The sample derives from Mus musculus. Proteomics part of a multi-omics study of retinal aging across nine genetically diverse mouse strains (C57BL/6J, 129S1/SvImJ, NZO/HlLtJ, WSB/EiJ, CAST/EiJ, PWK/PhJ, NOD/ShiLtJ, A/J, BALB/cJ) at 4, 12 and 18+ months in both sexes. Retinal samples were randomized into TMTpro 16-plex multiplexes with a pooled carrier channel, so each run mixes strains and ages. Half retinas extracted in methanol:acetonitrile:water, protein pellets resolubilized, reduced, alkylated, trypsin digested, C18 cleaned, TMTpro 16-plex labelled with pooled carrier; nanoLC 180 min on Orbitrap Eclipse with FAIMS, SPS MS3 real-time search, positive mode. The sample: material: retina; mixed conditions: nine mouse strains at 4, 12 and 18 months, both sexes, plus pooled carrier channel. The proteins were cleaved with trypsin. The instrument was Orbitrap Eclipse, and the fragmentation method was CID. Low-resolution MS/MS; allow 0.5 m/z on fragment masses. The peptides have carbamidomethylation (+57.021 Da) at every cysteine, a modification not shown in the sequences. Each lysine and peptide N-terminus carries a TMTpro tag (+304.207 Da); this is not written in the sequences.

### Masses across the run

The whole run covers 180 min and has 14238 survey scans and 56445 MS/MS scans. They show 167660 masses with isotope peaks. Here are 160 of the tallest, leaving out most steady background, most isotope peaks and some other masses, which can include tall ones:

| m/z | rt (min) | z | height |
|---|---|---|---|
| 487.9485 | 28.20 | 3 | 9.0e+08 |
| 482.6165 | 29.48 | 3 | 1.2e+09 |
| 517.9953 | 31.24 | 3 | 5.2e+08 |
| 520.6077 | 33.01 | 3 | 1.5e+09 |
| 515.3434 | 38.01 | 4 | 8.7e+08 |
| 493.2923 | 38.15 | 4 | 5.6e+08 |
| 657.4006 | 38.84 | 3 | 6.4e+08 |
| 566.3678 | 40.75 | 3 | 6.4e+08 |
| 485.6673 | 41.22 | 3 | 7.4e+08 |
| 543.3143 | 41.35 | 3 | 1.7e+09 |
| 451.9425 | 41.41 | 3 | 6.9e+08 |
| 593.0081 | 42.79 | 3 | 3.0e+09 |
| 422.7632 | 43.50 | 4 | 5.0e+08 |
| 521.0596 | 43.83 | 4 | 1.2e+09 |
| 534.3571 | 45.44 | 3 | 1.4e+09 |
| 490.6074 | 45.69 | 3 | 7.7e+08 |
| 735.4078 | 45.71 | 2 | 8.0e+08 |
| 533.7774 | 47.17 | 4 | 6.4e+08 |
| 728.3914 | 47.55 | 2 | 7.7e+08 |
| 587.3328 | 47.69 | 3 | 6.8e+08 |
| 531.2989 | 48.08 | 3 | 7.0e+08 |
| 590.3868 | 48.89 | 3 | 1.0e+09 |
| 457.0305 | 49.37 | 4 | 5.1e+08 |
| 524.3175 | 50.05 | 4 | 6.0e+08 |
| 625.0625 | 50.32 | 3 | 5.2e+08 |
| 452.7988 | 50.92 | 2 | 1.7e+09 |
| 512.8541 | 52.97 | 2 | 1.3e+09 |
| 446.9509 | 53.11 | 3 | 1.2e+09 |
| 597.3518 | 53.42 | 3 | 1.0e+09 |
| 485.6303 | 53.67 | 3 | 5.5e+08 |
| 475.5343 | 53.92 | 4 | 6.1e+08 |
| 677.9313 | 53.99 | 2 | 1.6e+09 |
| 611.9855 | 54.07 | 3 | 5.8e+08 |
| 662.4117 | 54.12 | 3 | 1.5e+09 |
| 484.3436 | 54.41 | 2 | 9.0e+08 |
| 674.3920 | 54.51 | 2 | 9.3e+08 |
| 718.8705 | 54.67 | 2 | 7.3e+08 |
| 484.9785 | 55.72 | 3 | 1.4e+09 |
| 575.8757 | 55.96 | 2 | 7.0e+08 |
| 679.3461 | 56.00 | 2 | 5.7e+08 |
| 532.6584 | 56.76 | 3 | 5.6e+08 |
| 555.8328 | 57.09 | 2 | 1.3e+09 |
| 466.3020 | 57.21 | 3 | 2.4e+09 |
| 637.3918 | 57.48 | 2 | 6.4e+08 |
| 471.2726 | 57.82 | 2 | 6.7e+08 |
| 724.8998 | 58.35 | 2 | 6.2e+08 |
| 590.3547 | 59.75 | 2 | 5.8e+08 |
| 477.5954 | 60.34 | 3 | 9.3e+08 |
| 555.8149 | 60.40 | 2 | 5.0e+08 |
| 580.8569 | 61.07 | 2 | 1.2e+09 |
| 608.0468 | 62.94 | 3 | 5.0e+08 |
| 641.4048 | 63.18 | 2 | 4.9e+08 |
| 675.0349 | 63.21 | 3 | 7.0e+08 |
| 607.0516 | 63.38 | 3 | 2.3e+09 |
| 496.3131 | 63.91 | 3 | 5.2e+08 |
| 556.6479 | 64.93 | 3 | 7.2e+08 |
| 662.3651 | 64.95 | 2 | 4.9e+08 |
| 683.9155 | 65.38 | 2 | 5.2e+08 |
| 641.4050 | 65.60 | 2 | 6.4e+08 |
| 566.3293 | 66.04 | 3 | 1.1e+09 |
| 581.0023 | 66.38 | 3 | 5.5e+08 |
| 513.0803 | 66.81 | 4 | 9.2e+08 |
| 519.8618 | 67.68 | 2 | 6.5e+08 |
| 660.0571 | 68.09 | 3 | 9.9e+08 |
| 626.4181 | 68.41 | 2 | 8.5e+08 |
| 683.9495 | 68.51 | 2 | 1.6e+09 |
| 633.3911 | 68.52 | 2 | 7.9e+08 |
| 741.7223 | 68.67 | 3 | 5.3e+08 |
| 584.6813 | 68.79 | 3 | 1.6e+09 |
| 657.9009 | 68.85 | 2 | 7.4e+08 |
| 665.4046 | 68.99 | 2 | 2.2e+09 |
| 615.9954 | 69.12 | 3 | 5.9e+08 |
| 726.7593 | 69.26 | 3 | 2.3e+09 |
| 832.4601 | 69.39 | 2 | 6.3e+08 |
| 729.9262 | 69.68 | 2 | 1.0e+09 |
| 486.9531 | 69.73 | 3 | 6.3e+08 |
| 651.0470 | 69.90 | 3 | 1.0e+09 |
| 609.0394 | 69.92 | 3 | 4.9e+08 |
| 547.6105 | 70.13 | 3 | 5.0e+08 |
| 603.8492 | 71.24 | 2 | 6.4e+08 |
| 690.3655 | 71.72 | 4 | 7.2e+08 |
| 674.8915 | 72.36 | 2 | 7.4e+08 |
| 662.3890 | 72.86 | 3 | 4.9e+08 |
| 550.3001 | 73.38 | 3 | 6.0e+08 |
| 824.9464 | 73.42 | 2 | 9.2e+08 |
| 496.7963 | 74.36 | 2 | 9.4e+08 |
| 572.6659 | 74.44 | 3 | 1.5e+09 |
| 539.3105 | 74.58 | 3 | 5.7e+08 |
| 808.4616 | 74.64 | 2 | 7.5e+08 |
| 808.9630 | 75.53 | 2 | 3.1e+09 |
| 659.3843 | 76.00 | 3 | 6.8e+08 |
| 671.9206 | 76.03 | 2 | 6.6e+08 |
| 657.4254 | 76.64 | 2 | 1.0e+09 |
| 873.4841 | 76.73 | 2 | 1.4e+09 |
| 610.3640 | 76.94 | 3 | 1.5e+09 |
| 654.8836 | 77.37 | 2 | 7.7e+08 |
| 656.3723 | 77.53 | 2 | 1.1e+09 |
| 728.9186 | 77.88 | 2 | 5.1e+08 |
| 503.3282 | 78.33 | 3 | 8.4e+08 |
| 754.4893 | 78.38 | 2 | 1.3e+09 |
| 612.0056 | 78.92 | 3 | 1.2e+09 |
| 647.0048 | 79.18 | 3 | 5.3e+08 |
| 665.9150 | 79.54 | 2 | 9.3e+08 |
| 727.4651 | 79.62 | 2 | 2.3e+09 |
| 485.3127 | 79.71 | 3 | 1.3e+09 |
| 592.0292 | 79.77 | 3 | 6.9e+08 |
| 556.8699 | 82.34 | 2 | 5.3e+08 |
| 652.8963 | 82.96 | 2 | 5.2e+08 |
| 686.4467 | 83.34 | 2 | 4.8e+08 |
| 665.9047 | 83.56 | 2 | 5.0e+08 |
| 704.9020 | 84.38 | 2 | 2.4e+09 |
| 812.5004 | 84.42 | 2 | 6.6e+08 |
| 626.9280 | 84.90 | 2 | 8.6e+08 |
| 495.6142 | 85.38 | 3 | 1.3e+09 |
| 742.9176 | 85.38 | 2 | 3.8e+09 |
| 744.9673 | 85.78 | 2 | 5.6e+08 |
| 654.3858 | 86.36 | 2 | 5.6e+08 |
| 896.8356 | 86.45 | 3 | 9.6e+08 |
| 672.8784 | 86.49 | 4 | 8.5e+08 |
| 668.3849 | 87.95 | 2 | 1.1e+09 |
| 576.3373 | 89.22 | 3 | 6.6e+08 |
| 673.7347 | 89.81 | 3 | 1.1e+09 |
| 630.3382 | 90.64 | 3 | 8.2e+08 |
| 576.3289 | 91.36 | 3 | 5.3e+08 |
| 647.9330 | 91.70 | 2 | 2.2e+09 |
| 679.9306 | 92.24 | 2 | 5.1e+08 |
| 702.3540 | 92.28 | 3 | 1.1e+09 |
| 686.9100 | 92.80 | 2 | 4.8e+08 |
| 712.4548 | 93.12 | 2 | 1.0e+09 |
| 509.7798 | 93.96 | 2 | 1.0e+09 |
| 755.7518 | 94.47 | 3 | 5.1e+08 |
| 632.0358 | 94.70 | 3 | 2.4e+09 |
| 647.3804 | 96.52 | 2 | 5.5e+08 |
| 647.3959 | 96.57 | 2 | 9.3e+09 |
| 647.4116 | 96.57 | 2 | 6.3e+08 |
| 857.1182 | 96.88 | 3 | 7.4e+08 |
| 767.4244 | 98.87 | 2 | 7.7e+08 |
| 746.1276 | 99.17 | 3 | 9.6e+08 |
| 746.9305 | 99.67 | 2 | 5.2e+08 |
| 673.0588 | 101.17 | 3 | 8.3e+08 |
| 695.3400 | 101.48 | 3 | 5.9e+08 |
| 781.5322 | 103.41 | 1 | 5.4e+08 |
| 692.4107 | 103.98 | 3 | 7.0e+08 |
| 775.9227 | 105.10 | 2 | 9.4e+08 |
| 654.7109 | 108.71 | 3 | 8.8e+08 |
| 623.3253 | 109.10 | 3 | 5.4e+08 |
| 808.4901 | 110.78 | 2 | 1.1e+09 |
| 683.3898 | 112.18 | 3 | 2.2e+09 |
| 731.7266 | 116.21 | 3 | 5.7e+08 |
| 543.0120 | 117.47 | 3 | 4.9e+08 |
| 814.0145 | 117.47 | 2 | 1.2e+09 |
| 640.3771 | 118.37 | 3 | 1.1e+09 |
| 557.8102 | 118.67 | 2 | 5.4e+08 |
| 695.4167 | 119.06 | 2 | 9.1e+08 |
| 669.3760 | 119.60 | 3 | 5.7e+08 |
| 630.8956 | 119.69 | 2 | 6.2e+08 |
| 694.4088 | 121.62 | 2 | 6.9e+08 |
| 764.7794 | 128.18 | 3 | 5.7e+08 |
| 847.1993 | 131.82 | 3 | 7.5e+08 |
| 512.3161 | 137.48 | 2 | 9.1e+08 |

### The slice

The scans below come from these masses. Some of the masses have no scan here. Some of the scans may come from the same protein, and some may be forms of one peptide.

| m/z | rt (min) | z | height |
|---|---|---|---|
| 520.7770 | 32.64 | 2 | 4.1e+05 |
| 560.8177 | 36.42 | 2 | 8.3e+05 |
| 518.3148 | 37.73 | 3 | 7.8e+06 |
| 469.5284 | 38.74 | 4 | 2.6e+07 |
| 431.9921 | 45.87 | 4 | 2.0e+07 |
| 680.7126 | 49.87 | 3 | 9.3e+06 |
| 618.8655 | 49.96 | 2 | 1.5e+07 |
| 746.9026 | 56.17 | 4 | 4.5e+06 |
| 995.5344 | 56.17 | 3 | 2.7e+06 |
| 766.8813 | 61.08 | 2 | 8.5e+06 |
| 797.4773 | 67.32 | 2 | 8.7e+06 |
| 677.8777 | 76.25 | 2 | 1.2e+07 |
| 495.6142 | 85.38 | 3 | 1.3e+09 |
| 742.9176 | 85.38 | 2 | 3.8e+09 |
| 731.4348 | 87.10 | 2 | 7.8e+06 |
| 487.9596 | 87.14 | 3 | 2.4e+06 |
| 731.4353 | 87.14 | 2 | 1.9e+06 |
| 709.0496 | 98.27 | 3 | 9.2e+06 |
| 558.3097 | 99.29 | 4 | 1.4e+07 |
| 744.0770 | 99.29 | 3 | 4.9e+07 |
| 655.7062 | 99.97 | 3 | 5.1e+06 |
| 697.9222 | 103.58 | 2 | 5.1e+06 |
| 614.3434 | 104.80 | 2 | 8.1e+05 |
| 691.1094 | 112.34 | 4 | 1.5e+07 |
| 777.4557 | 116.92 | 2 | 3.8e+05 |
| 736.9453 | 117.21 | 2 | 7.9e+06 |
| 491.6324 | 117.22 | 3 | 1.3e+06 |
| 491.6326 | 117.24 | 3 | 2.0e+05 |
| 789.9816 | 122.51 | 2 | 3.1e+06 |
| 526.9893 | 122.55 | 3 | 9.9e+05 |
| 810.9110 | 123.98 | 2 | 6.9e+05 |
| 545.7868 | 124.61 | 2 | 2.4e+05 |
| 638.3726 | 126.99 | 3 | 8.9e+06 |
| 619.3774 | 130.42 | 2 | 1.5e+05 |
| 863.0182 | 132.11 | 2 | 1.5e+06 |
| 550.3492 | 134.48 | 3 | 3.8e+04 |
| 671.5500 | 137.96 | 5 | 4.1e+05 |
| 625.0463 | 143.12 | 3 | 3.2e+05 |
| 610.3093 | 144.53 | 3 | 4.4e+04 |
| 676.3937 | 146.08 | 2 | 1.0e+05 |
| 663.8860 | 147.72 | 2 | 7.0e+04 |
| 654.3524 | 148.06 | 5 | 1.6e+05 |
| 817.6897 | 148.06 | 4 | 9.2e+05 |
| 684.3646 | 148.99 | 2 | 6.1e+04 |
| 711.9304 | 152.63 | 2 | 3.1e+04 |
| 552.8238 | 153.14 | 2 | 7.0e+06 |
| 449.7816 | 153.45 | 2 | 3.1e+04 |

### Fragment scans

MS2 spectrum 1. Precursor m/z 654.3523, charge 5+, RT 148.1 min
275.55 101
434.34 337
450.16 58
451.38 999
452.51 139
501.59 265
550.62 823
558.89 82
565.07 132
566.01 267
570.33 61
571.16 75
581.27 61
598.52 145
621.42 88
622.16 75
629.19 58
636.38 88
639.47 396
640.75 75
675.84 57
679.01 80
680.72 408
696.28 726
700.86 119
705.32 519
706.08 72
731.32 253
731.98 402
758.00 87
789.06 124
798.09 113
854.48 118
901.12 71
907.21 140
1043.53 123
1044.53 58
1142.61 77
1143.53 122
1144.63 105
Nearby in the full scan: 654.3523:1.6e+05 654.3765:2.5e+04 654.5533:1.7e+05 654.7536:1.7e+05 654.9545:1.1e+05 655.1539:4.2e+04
Sequence: EPPPEFEFIADPPSISAFDLDVVK
Est. probability: 90%
Also possible: none
Protein: Splicing factor 3A subunit 1 (Sf3a1, Q8K4Z5)
Annotation: 434.34 -> b1 | 451.38 -> y1 | 452.51 -> y1 isotope | 501.59 -> b6^2 | 550.62 -> y2 | 566.01 -> b7^2 | 570.33 -> y7^2 | 639.47 -> b8^2 | 789.06 -> y12-H2O^2 or b11^2 | 798.09 -> y12^2 | 854.48 -> b5

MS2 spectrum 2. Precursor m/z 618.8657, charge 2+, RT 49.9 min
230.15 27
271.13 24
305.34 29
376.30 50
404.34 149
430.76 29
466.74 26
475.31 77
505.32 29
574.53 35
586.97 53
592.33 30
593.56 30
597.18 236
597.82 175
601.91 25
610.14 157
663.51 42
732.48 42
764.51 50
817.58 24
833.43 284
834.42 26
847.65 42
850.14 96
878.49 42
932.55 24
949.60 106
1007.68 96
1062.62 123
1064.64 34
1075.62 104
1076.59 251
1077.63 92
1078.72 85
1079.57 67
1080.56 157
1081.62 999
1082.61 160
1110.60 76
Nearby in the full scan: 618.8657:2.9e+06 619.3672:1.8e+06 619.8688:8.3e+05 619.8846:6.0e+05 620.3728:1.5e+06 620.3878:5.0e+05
Sequence: VTSATNALR
Est. probability: 99%
Also possible: none
Protein: U1 small nuclear ribonucleoprotein A (Snrpa, Q62189)
Annotation: 376.30 -> a1 | 404.34 -> b1 | 505.32 -> b2 | 592.33 -> b3 | 610.14 -> precursor-H2O^2 | 663.51 -> b4 | 732.48 -> y7 | 764.51 -> b5 | 833.43 -> y8 | 834.42 -> y8 isotope | 878.49 -> b6 | 932.55 -> b7-NH3 | 949.60 -> b7 | 1062.62 -> b8

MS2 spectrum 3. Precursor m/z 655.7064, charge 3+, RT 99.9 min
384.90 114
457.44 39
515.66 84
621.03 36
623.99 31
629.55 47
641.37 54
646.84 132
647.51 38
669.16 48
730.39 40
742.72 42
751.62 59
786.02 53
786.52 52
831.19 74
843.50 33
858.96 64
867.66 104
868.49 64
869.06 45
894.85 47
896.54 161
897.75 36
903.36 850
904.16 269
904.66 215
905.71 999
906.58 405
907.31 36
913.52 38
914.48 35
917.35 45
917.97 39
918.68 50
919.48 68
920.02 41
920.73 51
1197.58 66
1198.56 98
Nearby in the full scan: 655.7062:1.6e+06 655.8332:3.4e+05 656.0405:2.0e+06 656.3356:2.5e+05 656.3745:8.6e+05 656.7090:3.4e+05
Sequence: PLPRPWALTFSYGR
Est. probability: 99%
Also possible: none
Protein: Fructose-bisphosphate aldolase C (Aldoc, P05063)
Annotation: 384.90 -> b4^2 | 515.66 -> b2 | 629.55 -> y5 | 730.39 -> y6 | 742.72 -> b10^2 | 751.62 -> b4-NH3 | 843.50 -> y7 | 867.66 -> b12^2

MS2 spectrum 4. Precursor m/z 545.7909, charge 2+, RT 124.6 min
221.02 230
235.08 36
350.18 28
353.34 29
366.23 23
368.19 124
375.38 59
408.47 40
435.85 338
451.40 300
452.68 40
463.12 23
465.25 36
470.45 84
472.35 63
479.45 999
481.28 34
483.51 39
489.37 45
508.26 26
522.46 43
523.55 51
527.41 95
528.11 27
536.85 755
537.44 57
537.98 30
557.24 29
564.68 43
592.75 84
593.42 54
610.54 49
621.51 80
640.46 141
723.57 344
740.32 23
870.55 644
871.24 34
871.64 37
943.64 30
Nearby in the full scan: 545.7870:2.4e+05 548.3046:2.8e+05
Sequence: FASLFSD
Est. probability: 98%
Also possible: none
Protein: Synapsin-1 (Syn1, O88935) (or a close relative)
Annotation: 221.02 -> y2 | 350.18 -> y3-H2O | 368.19 -> y3 | 481.28 -> y4 | 523.55 -> b2 | 536.85 -> precursor-H2O^2 | 610.54 -> b3 | 621.51 -> y6-H2O | 723.57 -> b4 | 870.55 -> b5

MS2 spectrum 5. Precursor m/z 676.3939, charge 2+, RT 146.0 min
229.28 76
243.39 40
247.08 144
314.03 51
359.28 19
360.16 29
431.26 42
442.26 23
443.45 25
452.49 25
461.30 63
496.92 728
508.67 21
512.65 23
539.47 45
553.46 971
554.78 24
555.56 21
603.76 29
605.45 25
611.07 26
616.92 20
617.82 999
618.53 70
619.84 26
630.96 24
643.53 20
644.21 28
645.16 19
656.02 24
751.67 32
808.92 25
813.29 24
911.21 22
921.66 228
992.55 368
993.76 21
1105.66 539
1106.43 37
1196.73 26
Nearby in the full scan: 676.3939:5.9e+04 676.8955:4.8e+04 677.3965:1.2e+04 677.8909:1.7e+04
Sequence: LADFGLAIEV
Est. probability: 99%
Also possible: none
Protein: Calcium/calmodulin-dependent protein kinase type II subunit delta (Camk2d, Q6PHZ2) (or a close relative)
Annotation: 247.08 -> y2 | 360.16 -> y3 | 431.26 -> y4 | 461.30 -> a2 | 921.66 -> b6 | 992.55 -> b7 | 1105.66 -> b8

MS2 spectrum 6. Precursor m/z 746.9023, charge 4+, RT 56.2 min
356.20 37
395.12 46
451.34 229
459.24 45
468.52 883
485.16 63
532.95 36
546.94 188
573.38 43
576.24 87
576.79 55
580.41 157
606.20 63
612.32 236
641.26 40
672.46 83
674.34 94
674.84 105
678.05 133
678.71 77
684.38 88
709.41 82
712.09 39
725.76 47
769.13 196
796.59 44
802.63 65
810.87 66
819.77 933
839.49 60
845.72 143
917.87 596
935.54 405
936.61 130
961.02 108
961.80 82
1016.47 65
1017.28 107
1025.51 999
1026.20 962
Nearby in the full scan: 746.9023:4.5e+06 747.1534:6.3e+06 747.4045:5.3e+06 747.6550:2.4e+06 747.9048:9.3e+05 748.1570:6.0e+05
Sequence: AKEVENEQTPVSEPEEEK
Est. probability: 90%
Also possible: none
Protein: Band 4.1-like protein 2 (Epb41l2, O70318)
Annotation: 451.34 -> y1 | 468.52 -> y5^2 | 532.95 -> y6^2 | 576.24 -> y7^2 | 580.41 -> y2 | 674.84 -> y9^2 | 709.41 -> y3 | 769.13 -> b8^2 | 819.77 -> b9^2 | 917.87 -> b11^2 | 935.54 -> y5 | 936.61 -> y5 isotope | 961.02 -> b12^2 | 1025.51 -> b13^2

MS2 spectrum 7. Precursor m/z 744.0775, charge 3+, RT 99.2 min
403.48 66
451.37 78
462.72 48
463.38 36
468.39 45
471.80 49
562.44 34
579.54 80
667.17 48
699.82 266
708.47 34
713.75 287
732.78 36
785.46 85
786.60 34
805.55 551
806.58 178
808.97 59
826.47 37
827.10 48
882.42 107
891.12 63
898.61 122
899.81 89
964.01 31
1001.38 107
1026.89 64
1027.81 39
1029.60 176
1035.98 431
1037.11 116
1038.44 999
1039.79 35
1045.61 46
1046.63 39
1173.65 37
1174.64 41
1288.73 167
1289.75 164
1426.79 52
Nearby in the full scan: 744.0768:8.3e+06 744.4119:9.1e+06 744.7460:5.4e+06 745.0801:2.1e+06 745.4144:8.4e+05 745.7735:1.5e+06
Sequence: YFGLLFQDHPEQK
Est. probability: 99%
Also possible: none
Protein: Band 4.1-like protein 2 (Epb41l2, O70318)
Annotation: 403.48 -> y4^2 | 451.37 -> y1 | 468.39 -> b1 | 471.80 -> y5^2 | 562.44 -> y2-NH3 | 579.54 -> y2 | 667.17 -> y8^2 | 708.47 -> y3 | 713.75 -> b9^2 | 785.46 -> b4 | 786.60 -> b4 isotope | 805.55 -> y4 | 806.58 -> y4 isotope | 826.47 -> b11^2 | 882.42 -> y12^2 | 898.61 -> b5 | 1045.61 -> b6 | 1173.65 -> b7 | 1288.73 -> b8 | 1289.75 -> b8 isotope

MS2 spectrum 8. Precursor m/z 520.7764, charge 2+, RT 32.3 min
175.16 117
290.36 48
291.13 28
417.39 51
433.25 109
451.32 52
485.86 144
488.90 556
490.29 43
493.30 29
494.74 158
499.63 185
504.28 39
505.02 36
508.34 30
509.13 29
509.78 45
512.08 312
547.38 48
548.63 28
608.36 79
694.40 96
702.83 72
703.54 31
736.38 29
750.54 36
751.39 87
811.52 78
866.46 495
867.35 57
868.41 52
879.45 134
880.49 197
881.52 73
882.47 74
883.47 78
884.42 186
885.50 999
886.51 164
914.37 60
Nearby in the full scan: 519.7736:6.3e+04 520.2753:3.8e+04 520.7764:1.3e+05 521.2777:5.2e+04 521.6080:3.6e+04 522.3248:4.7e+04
Sequence: QGGFGDR
Est. probability: 99%
Also possible: none
Protein: Far upstream element-binding protein 2 (Khsrp, Q3U0V1)
Annotation: 175.16 -> y1 | 433.25 -> b1 | 490.29 -> b2 | 512.08 -> precursor-H2O^2 | 547.38 -> b3 | 608.36 -> y6 | 694.40 -> b4 | 751.39 -> b5 | 866.46 -> b6 | 867.35 -> b6 isotope

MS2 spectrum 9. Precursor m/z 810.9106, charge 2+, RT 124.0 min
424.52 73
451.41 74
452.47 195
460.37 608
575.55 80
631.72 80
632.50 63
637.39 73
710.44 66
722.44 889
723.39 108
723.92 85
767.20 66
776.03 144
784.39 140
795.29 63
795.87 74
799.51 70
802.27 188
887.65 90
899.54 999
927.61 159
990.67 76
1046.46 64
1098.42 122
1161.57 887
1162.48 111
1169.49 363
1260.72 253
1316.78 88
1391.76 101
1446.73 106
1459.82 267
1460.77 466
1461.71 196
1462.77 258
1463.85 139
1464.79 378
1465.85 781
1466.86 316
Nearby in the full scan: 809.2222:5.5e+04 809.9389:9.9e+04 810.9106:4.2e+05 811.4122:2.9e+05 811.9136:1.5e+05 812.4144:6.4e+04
Sequence: FANFDFDVWR
Est. probability: 99%
Also possible: none
Protein: Microtubule-actin cross-linking factor 1, isoforms 1/2/3/4 (Macf1, Q9QXZ0)
Annotation: 424.52 -> a1 | 452.47 -> b1 | 460.37 -> y3 | 575.55 -> y4 | 637.39 -> b3 | 722.44 -> y5 | 723.39 -> y5 isotope | 784.39 -> b4 | 802.27 -> precursor-H2O^2 | 899.54 -> b5 | 1046.46 -> b6 | 1098.42 -> y8 | 1161.57 -> b7 | 1162.48 -> b7 isotope | 1169.49 -> y9 | 1260.72 -> b8 | 1446.73 -> b9

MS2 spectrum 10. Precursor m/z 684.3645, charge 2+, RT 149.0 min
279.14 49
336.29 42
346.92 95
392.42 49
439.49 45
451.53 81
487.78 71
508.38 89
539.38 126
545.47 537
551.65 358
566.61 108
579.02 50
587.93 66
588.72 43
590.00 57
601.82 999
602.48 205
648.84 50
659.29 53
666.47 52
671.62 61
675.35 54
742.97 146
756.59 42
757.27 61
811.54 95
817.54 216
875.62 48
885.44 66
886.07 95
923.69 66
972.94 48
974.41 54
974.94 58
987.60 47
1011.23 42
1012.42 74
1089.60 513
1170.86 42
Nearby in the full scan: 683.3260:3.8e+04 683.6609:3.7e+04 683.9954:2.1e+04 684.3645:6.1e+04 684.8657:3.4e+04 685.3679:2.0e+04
Sequence: FVPYYDLF
Est. probability: 99%
Also possible: none
Protein: Importin-5 (Ipo5, Q8BKC5)
Annotation: 279.14 -> y2 | 539.38 -> y4-H2O | 551.65 -> b2 | 811.54 -> b4 | 817.54 -> y6 | 1089.60 -> b6

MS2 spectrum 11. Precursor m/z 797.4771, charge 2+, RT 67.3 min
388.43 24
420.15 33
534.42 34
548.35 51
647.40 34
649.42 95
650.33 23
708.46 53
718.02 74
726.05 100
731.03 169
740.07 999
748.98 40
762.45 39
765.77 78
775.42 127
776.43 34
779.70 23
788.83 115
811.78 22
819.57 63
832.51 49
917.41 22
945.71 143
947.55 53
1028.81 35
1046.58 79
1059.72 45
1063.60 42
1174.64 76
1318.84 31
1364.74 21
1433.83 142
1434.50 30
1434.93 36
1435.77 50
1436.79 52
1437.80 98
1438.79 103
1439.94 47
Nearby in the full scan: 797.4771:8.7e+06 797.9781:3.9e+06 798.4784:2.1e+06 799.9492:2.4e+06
Sequence: DNIQGITKP
Est. probability: 99%
Also possible: none
Protein: Histone H4 (H4c1, P62806)
Annotation: 420.15 -> b1 | 534.42 -> b2 | 548.35 -> y2 | 647.40 -> b3 | 649.42 -> y3 | 650.33 -> y3 isotope | 731.03 -> b8-H2O^2 | 740.07 -> b8^2 | 762.45 -> y4 | 775.42 -> b4 | 776.43 -> b4 isotope | 819.57 -> y5 | 832.51 -> b5 | 945.71 -> b6 | 947.55 -> y6 | 1046.58 -> b7 | 1174.64 -> y8

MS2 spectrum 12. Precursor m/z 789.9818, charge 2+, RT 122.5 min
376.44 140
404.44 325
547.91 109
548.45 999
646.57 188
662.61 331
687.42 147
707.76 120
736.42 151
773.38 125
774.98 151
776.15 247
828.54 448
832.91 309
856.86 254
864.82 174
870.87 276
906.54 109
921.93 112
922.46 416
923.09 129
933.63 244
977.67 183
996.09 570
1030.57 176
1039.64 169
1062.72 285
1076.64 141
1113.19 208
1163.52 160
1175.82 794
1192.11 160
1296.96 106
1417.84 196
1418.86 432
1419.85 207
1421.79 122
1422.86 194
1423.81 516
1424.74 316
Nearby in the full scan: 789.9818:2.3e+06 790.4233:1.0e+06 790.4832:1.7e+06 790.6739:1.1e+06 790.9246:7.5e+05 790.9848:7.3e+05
Sequence: VLEFIAVSQLR
Est. probability: 99%
Also possible: none
Protein: Lon protease homolog, mitochondrial (Lonp1, Q8CGK3)
Annotation: 376.44 -> a1 | 404.44 -> b1 | 646.57 -> b3 | 906.54 -> b5 | 933.63 -> y8 | 977.67 -> b6 | 1062.72 -> y9 | 1076.64 -> b7 | 1175.82 -> y10

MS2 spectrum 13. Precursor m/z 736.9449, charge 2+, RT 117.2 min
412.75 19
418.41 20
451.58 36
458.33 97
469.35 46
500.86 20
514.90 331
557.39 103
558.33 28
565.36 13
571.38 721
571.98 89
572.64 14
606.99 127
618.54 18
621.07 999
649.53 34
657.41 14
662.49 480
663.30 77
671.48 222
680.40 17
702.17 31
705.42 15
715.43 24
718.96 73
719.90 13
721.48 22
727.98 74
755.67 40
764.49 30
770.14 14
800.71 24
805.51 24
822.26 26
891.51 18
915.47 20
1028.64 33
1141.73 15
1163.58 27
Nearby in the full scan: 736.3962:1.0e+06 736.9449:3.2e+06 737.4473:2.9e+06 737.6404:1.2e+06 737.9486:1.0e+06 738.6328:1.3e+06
Sequence: LLSHCLLVTL
Est. probability: 99%
Also possible: none
Protein: Hemoglobin subunit alpha (Hba, P01942) (or a close relative)
Annotation: 458.33 -> b5^2 | 514.90 -> b6^2 | 571.38 -> b7^2 | 621.07 -> b8^2 | 662.49 -> b9-H2O^2 | 671.48 -> b9^2 | 727.98 -> precursor-H2O^2 | 755.67 -> b4 | 915.47 -> b5 | 1028.64 -> b6 | 1141.73 -> b7

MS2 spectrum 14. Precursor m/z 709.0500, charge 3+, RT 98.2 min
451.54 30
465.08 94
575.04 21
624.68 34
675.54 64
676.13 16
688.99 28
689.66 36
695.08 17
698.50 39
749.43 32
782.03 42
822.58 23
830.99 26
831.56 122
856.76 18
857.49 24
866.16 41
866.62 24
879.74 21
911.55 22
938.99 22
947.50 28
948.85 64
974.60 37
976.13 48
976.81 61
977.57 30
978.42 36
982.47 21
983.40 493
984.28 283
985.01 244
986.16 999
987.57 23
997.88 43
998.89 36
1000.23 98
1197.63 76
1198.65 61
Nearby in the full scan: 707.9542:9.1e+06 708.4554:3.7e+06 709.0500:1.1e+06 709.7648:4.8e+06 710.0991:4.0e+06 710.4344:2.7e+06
Sequence: CPLPRPWALTFSYGR
Est. probability: 90%
Also possible: none
Protein: Fructose-bisphosphate aldolase C (Aldoc, P05063)
Annotation: 465.08 -> b5^2 or b1 | 675.54 -> b3 | 698.50 -> b9^2 | 830.99 -> y14^2 | 866.16 -> b12^2 | 911.55 -> b5-NH3 | 947.50 -> b13^2 | 976.13 -> b14^2 | 1197.63 -> y10 | 1198.65 -> y10 isotope

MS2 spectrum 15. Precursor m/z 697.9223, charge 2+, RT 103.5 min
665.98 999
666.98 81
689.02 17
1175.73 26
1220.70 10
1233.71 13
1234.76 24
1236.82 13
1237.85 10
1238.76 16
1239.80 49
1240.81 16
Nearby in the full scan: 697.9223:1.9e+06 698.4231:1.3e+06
Sequence: STLIM[+15.9949]QLLR
Est. probability: 55%
Also possible: none
Protein: 14-3-3 protein epsilon (Ywhae, P62259) (or a close relative), if the peptide is right
Annotation: 1220.70 -> b8

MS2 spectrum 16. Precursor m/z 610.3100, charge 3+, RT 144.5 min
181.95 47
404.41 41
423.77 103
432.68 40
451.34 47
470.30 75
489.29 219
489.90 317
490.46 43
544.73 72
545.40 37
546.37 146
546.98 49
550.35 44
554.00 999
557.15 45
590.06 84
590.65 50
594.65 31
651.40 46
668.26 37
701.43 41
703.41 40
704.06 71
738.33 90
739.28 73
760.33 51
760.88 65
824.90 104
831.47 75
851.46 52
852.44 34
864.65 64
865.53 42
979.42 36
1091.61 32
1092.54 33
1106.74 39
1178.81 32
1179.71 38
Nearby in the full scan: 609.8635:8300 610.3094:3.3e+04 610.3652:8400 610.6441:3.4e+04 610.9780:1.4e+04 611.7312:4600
Sequence: YAEYFISPMLQY
Est. probability: 99%
Also possible: none
Protein: Importin-5 (Ipo5, Q8BKC5)
Annotation: 181.95 -> y1 | 489.90 -> b5^2 | 546.37 -> b6^2 | 554.00 -> y4 | 590.06 -> b7^2 | 651.40 -> y5 | 668.26 -> b3 | 704.06 -> b9^2 | 738.33 -> y6 | 760.33 -> b10^2 | 824.90 -> b11^2 | 831.47 -> b4 | 851.46 -> y7 | 852.44 -> y7 isotope | 1091.61 -> b6

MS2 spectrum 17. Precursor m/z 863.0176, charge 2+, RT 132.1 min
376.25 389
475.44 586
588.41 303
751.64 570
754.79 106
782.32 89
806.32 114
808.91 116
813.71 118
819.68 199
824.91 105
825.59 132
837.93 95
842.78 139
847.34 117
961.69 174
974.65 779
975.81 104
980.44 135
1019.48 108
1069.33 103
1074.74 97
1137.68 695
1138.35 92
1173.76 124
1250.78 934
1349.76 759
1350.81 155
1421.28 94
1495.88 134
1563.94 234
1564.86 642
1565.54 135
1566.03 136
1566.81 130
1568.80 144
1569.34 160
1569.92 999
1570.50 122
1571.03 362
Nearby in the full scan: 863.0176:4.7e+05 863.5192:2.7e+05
Sequence: AVIYPILVEFTR
Est. probability: 99%
Also possible: none
Protein: Hypoxia up-regulated protein 1 (Hyou1, Q9JKR6)
Annotation: 376.25 -> b1 | 475.44 -> b2 | 588.41 -> b3 | 751.64 -> b4 | 961.69 -> b6 | 974.65 -> y8 | 975.81 -> y8 isotope | 1074.74 -> b7 | 1137.68 -> y9 | 1173.76 -> b8 | 1250.78 -> y10 | 1349.76 -> y11 | 1350.81 -> y11 isotope

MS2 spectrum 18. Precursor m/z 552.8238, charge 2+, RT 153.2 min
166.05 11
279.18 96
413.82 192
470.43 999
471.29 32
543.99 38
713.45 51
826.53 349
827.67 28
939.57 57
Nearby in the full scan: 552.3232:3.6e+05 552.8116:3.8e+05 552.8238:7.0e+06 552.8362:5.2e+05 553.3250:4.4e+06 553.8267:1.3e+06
Sequence: GFGFILF
Est. probability: 99%
Also possible: none
Protein: Heterogeneous nuclear ribonucleoprotein A/B (Hnrnpab, Q99020)
Annotation: 166.05 -> y1 | 279.18 -> y2 | 543.99 -> precursor-H2O^2 | 713.45 -> b4 | 826.53 -> b5 | 827.67 -> b5 isotope | 939.57 -> b6

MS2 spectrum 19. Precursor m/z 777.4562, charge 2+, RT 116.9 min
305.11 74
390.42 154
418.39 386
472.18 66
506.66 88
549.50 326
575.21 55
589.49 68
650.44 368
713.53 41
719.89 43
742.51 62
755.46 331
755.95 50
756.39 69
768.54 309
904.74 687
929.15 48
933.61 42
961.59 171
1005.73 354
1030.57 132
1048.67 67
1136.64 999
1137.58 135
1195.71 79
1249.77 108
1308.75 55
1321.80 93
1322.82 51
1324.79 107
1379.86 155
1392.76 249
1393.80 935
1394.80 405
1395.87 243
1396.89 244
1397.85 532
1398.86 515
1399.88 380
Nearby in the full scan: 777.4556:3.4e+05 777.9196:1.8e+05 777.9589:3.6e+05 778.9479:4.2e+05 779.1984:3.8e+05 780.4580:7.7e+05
Sequence: LMTPTLSFLAR
Est. probability: 99%
Also possible: none
Protein: MAP7 domain-containing protein 1 (Map7d1, A2AJI0)
Annotation: 390.42 -> a1 | 418.39 -> b1 | 506.66 -> y4 | 549.50 -> b2 | 575.21 -> y5-H2O | 650.44 -> b3 | 768.54 -> precursor-H2O^2 | 904.74 -> y8 | 933.61 -> a6 | 961.59 -> b6 | 1005.73 -> y9 | 1030.57 -> b7-H2O | 1048.67 -> b7 | 1136.64 -> y10 | 1137.58 -> y10 isotope | 1195.71 -> b8 | 1308.75 -> b9 | 1379.86 -> b10

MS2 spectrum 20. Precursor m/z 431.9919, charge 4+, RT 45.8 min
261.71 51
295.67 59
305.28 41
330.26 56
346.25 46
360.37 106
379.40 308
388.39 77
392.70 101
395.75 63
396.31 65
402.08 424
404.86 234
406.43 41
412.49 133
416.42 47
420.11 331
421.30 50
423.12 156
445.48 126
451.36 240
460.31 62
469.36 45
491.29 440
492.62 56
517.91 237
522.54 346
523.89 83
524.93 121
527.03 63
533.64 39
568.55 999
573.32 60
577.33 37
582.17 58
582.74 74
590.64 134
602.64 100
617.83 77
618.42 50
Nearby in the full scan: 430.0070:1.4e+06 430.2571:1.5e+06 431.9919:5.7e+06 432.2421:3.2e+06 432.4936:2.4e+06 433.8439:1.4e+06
Sequence: DAVTYT[-18.0106]EHAK
Est. probability: 45%
Also possible: DAVT[-18.0106]YTEHAK - 20%; DAVTYTE[-18.0106]HAK - 15%
Protein: Histone H4 (H4c1, P62806)
Annotation (first sequence): 379.40 -> y7^3 | 412.49 -> y8^3 | 420.11 -> b1 | 421.30 -> b1 isotope | 451.36 -> y1 | 491.29 -> b2 | 517.91 -> y6^2 | 522.54 -> y2 | 524.93 -> b7-H2O^2 | 568.55 -> y7^2 | 602.64 -> b8^2 | 617.83 -> y8^2

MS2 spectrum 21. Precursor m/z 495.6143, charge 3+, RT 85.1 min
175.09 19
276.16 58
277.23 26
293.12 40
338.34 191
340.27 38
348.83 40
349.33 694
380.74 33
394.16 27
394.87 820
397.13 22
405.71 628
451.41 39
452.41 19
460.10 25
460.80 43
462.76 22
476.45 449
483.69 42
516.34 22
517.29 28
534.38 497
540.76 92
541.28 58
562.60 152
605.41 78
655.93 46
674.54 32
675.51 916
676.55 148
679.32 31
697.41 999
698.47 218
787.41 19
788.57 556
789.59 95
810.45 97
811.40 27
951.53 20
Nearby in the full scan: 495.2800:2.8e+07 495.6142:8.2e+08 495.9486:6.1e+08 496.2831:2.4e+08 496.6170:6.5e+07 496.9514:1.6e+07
Sequence: ISGLIYEETR
Est. probability: 99%
Also possible: none
Protein: Histone H4 (H4c1, P62806)
Annotation: 276.16 -> y2 | 338.34 -> b4^2 | 340.27 -> y5-H2O^2 | 349.33 -> y5^2 | 394.87 -> b5^2 | 405.71 -> y6^2 | 476.45 -> b6^2 | 516.34 -> y4-H2O | 517.29 -> y4-NH3 | 540.76 -> b7^2 | 562.60 -> b3 | 605.41 -> b8^2 | 655.93 -> b9^2 | 675.51 -> b4 | 676.55 -> b4 isotope | 697.41 -> y5 | 698.47 -> y5 isotope | 788.57 -> b5 | 789.59 -> b5 isotope | 810.45 -> y6 | 811.40 -> y6 isotope

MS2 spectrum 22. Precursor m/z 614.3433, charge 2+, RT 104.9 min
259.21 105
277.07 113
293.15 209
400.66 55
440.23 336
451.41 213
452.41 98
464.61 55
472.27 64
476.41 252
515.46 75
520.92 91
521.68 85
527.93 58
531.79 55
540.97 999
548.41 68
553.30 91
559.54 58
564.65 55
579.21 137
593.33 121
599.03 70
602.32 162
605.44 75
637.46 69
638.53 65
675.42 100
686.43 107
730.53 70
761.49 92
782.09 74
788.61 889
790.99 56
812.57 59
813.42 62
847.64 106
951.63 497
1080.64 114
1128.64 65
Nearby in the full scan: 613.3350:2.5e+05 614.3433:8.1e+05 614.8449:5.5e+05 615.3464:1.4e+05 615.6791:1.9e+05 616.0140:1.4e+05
Compared with scan 21, this peptide measures about 257.15 Da lighter. The peaks in common include that scan's b4 and b5. Shifted by that mass: that scan's y5 to 440.23 (y3 here), y6 to 553.30 (y4 here).
Sequence: ISGLIYEE
Est. probability: 98%
Also possible: none
Protein: Histone H4 (H4c1, P62806)
Annotation: 259.21 -> y2-H2O | 277.07 -> y2 | 440.23 -> y3 | 553.30 -> y4 | 605.44 -> precursor-H2O^2 | 675.42 -> b4 | 788.61 -> b5 | 951.63 -> b6 | 1080.64 -> b7

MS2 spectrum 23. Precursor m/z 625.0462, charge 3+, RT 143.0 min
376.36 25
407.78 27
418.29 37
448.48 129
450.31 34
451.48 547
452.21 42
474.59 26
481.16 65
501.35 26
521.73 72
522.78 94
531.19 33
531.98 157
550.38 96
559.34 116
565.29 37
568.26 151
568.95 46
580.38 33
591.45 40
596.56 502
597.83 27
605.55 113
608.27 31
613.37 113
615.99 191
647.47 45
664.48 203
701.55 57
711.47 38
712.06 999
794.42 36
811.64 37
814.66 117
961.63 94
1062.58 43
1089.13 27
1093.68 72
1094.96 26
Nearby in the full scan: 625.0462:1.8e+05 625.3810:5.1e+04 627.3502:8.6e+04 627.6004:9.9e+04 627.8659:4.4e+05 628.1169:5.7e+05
Sequence: LPWLFTFNVK
Est. probability: 99%
Also possible: none
Protein: Band 4.1-like protein 2 (Epb41l2, O70318)
Annotation: 418.29 -> b1 | 451.48 -> y1 | 522.78 -> b6-H2O^2 | 531.98 -> b6^2 | 550.38 -> y2 | 596.56 -> b7-H2O^2 | 605.55 -> b7^2 | 647.47 -> y3-NH3 | 664.48 -> y3 | 701.55 -> b3 | 712.06 -> b9^2 | 794.42 -> y4-NH3 | 811.64 -> y4 | 814.66 -> b4 | 961.63 -> b5 | 1062.58 -> b6

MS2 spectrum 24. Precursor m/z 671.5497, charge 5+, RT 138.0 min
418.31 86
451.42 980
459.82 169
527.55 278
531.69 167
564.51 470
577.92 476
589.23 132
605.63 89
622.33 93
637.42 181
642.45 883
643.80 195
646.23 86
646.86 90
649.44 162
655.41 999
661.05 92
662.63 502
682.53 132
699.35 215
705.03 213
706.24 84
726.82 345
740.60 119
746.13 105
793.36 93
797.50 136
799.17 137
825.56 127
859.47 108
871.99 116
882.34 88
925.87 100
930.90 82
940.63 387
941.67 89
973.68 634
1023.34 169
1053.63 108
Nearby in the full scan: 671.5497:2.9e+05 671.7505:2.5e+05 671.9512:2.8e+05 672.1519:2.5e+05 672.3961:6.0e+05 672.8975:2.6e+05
Sequence: ILMYDITNEESFNAVQDWSTQIK
Est. probability: 99%
Also possible: none
Protein: Ras-related protein Rab-3A (Rab3a, P63011) (or a close relative)
Annotation: 418.31 -> b1 | 451.42 -> y1 | 564.51 -> y2 | 577.92 -> b7^2 | 655.41 -> y8^2 | 662.63 -> b3 | 705.03 -> y9^2 | 740.60 -> y10^2 | 797.50 -> y11^2 | 825.56 -> b4 | 871.99 -> b12-H2O^2 | 940.63 -> b5 | 941.67 -> b5 isotope | 973.68 -> b14^2 | 1023.34 -> b15^2 | 1053.63 -> b6

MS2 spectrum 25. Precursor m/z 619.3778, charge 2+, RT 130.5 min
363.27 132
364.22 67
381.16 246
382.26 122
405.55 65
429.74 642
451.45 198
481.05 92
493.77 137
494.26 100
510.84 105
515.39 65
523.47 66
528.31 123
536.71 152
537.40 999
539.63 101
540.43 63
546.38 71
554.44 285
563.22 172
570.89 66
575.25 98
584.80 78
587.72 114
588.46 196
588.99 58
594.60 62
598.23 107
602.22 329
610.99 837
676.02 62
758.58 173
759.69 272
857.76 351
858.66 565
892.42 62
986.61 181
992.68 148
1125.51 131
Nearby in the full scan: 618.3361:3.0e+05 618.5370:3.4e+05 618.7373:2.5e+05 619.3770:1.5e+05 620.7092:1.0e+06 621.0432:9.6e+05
Sequence: VGALLVQSF
Est. probability: 40%
Also possible: none
Protein: Rho guanine nucleotide exchange factor 17 (Arhgef17, Q80U35), if the peptide is right
Annotation: 363.27 -> y3-H2O | 381.16 -> y3 | 515.39 -> b3-NH3 | 758.58 -> b5 | 857.76 -> b6

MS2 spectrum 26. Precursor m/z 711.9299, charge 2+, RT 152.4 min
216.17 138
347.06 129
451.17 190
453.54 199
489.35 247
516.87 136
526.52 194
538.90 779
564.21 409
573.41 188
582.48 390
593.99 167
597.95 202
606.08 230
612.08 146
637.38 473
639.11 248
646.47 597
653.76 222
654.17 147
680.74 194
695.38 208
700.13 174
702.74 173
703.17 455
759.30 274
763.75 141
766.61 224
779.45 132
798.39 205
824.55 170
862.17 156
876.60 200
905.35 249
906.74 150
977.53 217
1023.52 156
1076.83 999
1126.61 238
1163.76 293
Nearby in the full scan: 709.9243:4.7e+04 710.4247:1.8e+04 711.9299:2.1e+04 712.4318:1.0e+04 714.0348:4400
Compared with scan 12, the neutral mass is about 156.10 Da lighter. Recurring here: that scan's b3, b6 and b7.
Sequence: VLEFIAVSQL
Est. probability: 99%
Also possible: none
Protein: Lon protease homolog, mitochondrial (Lonp1, Q8CGK3)
Annotation: 347.06 -> y3 | 489.35 -> a2 | 646.47 -> b3 | 703.17 -> precursor-H2O^2 | 906.74 -> b5 or y8 | 977.53 -> b6 | 1076.83 -> b7 | 1163.76 -> b8

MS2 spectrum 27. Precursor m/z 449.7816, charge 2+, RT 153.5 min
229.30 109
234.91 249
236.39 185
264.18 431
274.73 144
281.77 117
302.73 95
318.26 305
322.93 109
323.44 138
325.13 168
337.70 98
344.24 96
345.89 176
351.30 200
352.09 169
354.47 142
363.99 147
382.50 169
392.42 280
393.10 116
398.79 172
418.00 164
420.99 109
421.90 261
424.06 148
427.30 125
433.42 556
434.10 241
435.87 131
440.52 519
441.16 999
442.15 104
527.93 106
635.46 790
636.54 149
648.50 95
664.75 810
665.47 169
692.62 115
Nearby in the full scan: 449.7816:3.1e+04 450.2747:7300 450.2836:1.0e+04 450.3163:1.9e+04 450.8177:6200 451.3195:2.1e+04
Sequence: unidentified

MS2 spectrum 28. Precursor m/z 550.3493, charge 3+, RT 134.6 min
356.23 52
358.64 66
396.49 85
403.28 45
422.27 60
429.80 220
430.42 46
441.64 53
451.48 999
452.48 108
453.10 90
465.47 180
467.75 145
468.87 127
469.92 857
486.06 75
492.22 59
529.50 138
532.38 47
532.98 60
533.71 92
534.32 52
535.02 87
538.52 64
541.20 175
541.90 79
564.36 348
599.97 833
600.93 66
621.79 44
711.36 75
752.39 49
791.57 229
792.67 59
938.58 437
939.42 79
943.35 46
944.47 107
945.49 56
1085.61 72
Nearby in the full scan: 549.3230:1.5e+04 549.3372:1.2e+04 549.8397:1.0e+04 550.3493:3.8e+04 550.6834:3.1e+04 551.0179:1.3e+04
Sequence: LYPIFFLK
Est. probability: 99%
Also possible: none
Protein: PMS1 homolog 1, mismatch repair system component (Pms1, Q8K119)
Annotation: 356.23 -> y3^2 | 396.49 -> b4^2 | 429.80 -> y4^2 | 451.48 -> y1 | 452.48 -> y1 isotope | 469.92 -> b5^2 | 534.32 -> b6-H2O^2 | 535.02 -> y6^2 | 564.36 -> y2 | 599.97 -> b7^2 | 711.36 -> y3 | 791.57 -> b4 | 792.67 -> b4 isotope | 938.58 -> b5 | 939.42 -> b5 isotope | 1085.61 -> b6

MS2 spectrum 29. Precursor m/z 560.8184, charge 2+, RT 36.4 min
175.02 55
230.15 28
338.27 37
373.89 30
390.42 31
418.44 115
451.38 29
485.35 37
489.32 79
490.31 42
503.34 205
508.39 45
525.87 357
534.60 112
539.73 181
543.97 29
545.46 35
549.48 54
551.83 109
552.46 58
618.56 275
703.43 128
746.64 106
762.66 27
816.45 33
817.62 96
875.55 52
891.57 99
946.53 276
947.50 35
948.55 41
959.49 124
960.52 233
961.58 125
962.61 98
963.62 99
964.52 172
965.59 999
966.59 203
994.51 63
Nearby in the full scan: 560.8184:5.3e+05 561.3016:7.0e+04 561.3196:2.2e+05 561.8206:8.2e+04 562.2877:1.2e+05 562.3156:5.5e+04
Sequence: LAEQAER
Est. probability: 99%
Also possible: none
Protein: 14-3-3 protein epsilon (Ywhae, P62259) (or a close relative)
Annotation: 175.02 -> y1 | 390.42 -> a1 | 418.44 -> b1 | 485.35 -> y4-H2O | 489.32 -> b2 | 503.34 -> y4 | 551.83 -> precursor-H2O^2 | 618.56 -> b3 | 703.43 -> y6 | 746.64 -> b4 | 817.62 -> b5 | 946.53 -> b6 | 947.50 -> b6 isotope

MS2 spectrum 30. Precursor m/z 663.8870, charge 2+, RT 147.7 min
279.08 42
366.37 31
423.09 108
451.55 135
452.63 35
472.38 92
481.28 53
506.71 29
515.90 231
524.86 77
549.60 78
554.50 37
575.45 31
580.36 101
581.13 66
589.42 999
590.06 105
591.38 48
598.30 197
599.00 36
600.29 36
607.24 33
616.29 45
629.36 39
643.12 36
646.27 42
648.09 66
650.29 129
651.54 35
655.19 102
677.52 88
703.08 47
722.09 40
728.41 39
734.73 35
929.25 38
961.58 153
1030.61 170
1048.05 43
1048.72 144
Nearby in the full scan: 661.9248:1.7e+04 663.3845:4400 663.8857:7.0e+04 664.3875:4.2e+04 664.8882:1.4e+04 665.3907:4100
Compared with scan 19, this peptide measures about 227.14 Da lighter. Shared peaks include that scan's b3, b6 and b7. Shifted by that mass: scan 19's y4 to 279.08 (y2 here), y8 to 677.52 (y6 here).
Sequence: LMTPTLSFL
Est. probability: 99%
Also possible: none
Protein: MAP7 domain-containing protein 1 (Map7d1, A2AJI0)
Annotation: 279.08 -> y2 | 366.37 -> y3 | 580.36 -> y5 | 650.29 -> b3 | 655.19 -> precursor-H2O^2 | 677.52 -> y6 | 961.58 -> b6 | 1030.61 -> b7-H2O | 1048.72 -> b7

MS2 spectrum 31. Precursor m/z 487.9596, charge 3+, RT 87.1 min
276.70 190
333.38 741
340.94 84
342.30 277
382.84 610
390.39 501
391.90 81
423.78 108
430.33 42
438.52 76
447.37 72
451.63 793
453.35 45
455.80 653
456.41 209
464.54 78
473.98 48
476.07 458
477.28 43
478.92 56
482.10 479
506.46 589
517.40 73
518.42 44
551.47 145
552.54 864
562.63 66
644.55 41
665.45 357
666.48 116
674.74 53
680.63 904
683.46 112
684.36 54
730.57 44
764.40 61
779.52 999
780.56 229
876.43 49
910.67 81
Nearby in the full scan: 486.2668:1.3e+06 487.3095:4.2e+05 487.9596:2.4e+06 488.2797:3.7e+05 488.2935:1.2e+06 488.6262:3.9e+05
Sequence: FVEVMTK
Est. probability: 99%
Also possible: none
Protein: Syntaxin-3 (Stx3, Q64704)
Annotation: 340.94 -> b3^2 | 342.30 -> y3^2 | 390.39 -> b4^2 | 391.90 -> y4^2 | 451.63 -> y1 | 455.80 -> b5^2 | 482.10 -> precursor-H2O^3 | 551.47 -> b2 | 552.54 -> y2 | 680.63 -> b3 | 683.46 -> y3 | 684.36 -> y3 isotope | 779.52 -> b4 | 780.56 -> b4 isotope | 910.67 -> b5

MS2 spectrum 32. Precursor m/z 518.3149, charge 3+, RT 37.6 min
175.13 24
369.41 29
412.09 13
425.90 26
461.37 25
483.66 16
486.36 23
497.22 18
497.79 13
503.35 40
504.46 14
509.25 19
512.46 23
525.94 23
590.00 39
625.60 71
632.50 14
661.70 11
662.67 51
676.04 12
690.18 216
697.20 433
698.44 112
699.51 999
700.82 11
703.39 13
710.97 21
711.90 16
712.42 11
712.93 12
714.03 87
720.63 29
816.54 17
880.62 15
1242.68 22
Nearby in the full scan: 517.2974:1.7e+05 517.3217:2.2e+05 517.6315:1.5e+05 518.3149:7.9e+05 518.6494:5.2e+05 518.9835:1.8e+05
Compared with scan 29, the neutral mass is about 432.30 Da heavier. Recurring here: that scan's y1, y4 and y6.
Sequence: KLAEQAER
Est. probability: 99%
Also possible: none
Protein: 14-3-3 protein epsilon (Ywhae, P62259) (or a close relative)
Annotation: 175.13 -> y1 | 369.41 -> b1^2 | 425.90 -> b2^2 | 461.37 -> b3^2 | 486.36 -> y4-NH3 | 503.35 -> y4 | 504.46 -> y4 isotope | 512.46 -> precursor-H2O^3 | 525.94 -> b4^2 | 590.00 -> b5^2 | 625.60 -> b6^2 | 690.18 -> b7^2 | 703.39 -> y6 | 816.54 -> y7

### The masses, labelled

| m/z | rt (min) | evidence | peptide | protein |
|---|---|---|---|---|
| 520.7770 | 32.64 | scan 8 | QGGFGDR | Khsrp |
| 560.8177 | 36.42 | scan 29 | LAEQAER | Ywhae (or a close relative) |
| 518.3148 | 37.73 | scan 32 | KLAEQAER | Ywhae (or a close relative) |
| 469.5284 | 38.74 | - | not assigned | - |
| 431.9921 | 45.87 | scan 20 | DAVTYT[-18.0106]EHAK (site uncertain) | H4c1 |
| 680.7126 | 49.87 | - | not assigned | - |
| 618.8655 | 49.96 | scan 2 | VTSATNALR | Snrpa |
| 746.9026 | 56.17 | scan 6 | AKEVENEQTPVSEPEEEK | Epb41l2 |
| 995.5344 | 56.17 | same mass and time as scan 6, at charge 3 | AKEVENEQTPVSEPEEEK | Epb41l2 |
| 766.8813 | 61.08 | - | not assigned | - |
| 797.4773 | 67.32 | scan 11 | DNIQGITKP | H4c1 |
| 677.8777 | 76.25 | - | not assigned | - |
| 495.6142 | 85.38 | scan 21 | ISGLIYEETR | H4c1 |
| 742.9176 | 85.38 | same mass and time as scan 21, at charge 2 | ISGLIYEETR | H4c1 |
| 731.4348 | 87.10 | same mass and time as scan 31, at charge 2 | FVEVMTK | Stx3 |
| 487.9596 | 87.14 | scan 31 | FVEVMTK | Stx3 |
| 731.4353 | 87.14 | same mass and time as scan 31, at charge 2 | FVEVMTK | Stx3 |
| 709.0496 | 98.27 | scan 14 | CPLPRPWALTFSYGR | Aldoc |
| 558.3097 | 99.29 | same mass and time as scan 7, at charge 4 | YFGLLFQDHPEQK | Epb41l2 |
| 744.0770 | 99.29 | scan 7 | YFGLLFQDHPEQK | Epb41l2 |
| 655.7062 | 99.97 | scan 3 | PLPRPWALTFSYGR | Aldoc |
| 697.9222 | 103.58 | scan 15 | STLIM[+15.9949]QLLR (uncertain) | Ywhae (or a close relative), if the peptide is right |
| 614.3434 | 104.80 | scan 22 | ISGLIYEE | H4c1 |
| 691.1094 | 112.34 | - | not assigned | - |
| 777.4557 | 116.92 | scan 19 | LMTPTLSFLAR | Map7d1 |
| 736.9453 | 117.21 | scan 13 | LLSHCLLVTL | Hba (or a close relative) |
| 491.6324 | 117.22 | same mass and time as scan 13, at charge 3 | LLSHCLLVTL | Hba (or a close relative) |
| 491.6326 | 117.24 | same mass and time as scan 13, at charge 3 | LLSHCLLVTL | Hba (or a close relative) |
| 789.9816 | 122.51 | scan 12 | VLEFIAVSQLR | Lonp1 |
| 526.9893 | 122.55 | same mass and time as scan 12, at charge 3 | VLEFIAVSQLR | Lonp1 |
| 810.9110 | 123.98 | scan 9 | FANFDFDVWR | Macf1 |
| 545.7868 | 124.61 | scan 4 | FASLFSD | Syn1 (or a close relative) |
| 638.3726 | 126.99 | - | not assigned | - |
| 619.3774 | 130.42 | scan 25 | VGALLVQSF (only a guess) | Arhgef17, if the peptide is right |
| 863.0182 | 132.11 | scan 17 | AVIYPILVEFTR | Hyou1 |
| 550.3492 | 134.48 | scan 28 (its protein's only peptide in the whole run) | LYPIFFLK | Pms1 (rests on one peptide) |
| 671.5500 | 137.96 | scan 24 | ILMYDITNEESFNAVQDWSTQIK | Rab3a (or a close relative) |
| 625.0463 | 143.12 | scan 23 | LPWLFTFNVK | Epb41l2 |
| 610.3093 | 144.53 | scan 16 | YAEYFISPMLQY | Ipo5 |
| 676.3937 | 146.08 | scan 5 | LADFGLAIEV | Camk2d (or a close relative) |
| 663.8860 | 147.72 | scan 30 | LMTPTLSFL | Map7d1 |
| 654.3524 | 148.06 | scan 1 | EPPPEFEFIADPPSISAFDLDVVK | Sf3a1 |
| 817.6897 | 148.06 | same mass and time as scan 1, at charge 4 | EPPPEFEFIADPPSISAFDLDVVK | Sf3a1 |
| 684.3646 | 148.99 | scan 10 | FVPYYDLF | Ipo5 |
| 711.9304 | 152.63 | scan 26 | VLEFIAVSQL | Lonp1 |
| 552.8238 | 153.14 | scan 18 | GFGFILF | Hnrnpab |
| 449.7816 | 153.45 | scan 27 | not assigned | - |

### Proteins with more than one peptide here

- Scans 3 and 14: 2 peptides of Fructose-bisphosphate aldolase C (Aldoc, P05063). These scans cover residues 290-304 of its 363 residues.
- Scans 6, 7 and 23: 3 peptides of Band 4.1-like protein 2 (Epb41l2, O70318). These scans cover residues 27-44, 251-263 and 279-288 of its 988 residues.
- Scans 10 and 16: 2 peptides of Importin-5 (Ipo5, Q8BKC5). These scans cover residues 527-534 and 902-913 of its 1097 residues.
- Scans 11, 20, 21 and 22: 4 peptides of Histone H4 (H4c1, P62806). These scans cover residues 25-33, 47-56 and 69-78 of its 103 residues.
- Scans 12 and 26: 2 peptides of Lon protease homolog, mitochondrial (Lonp1, Q8CGK3). These scans cover residues 490-500 of its 949 residues.
- Scans 19 and 30: 2 peptides of MAP7 domain-containing protein 1 (Map7d1, A2AJI0). These scans cover residues 302-312 of its 846 residues.
- Scans 29 and 32: 2 peptides of 14-3-3 protein epsilon (Ywhae, P62259). These scans cover residues 12-19 of its 255 residues. Each could also come from a close relative. Scan 15 may belong here too.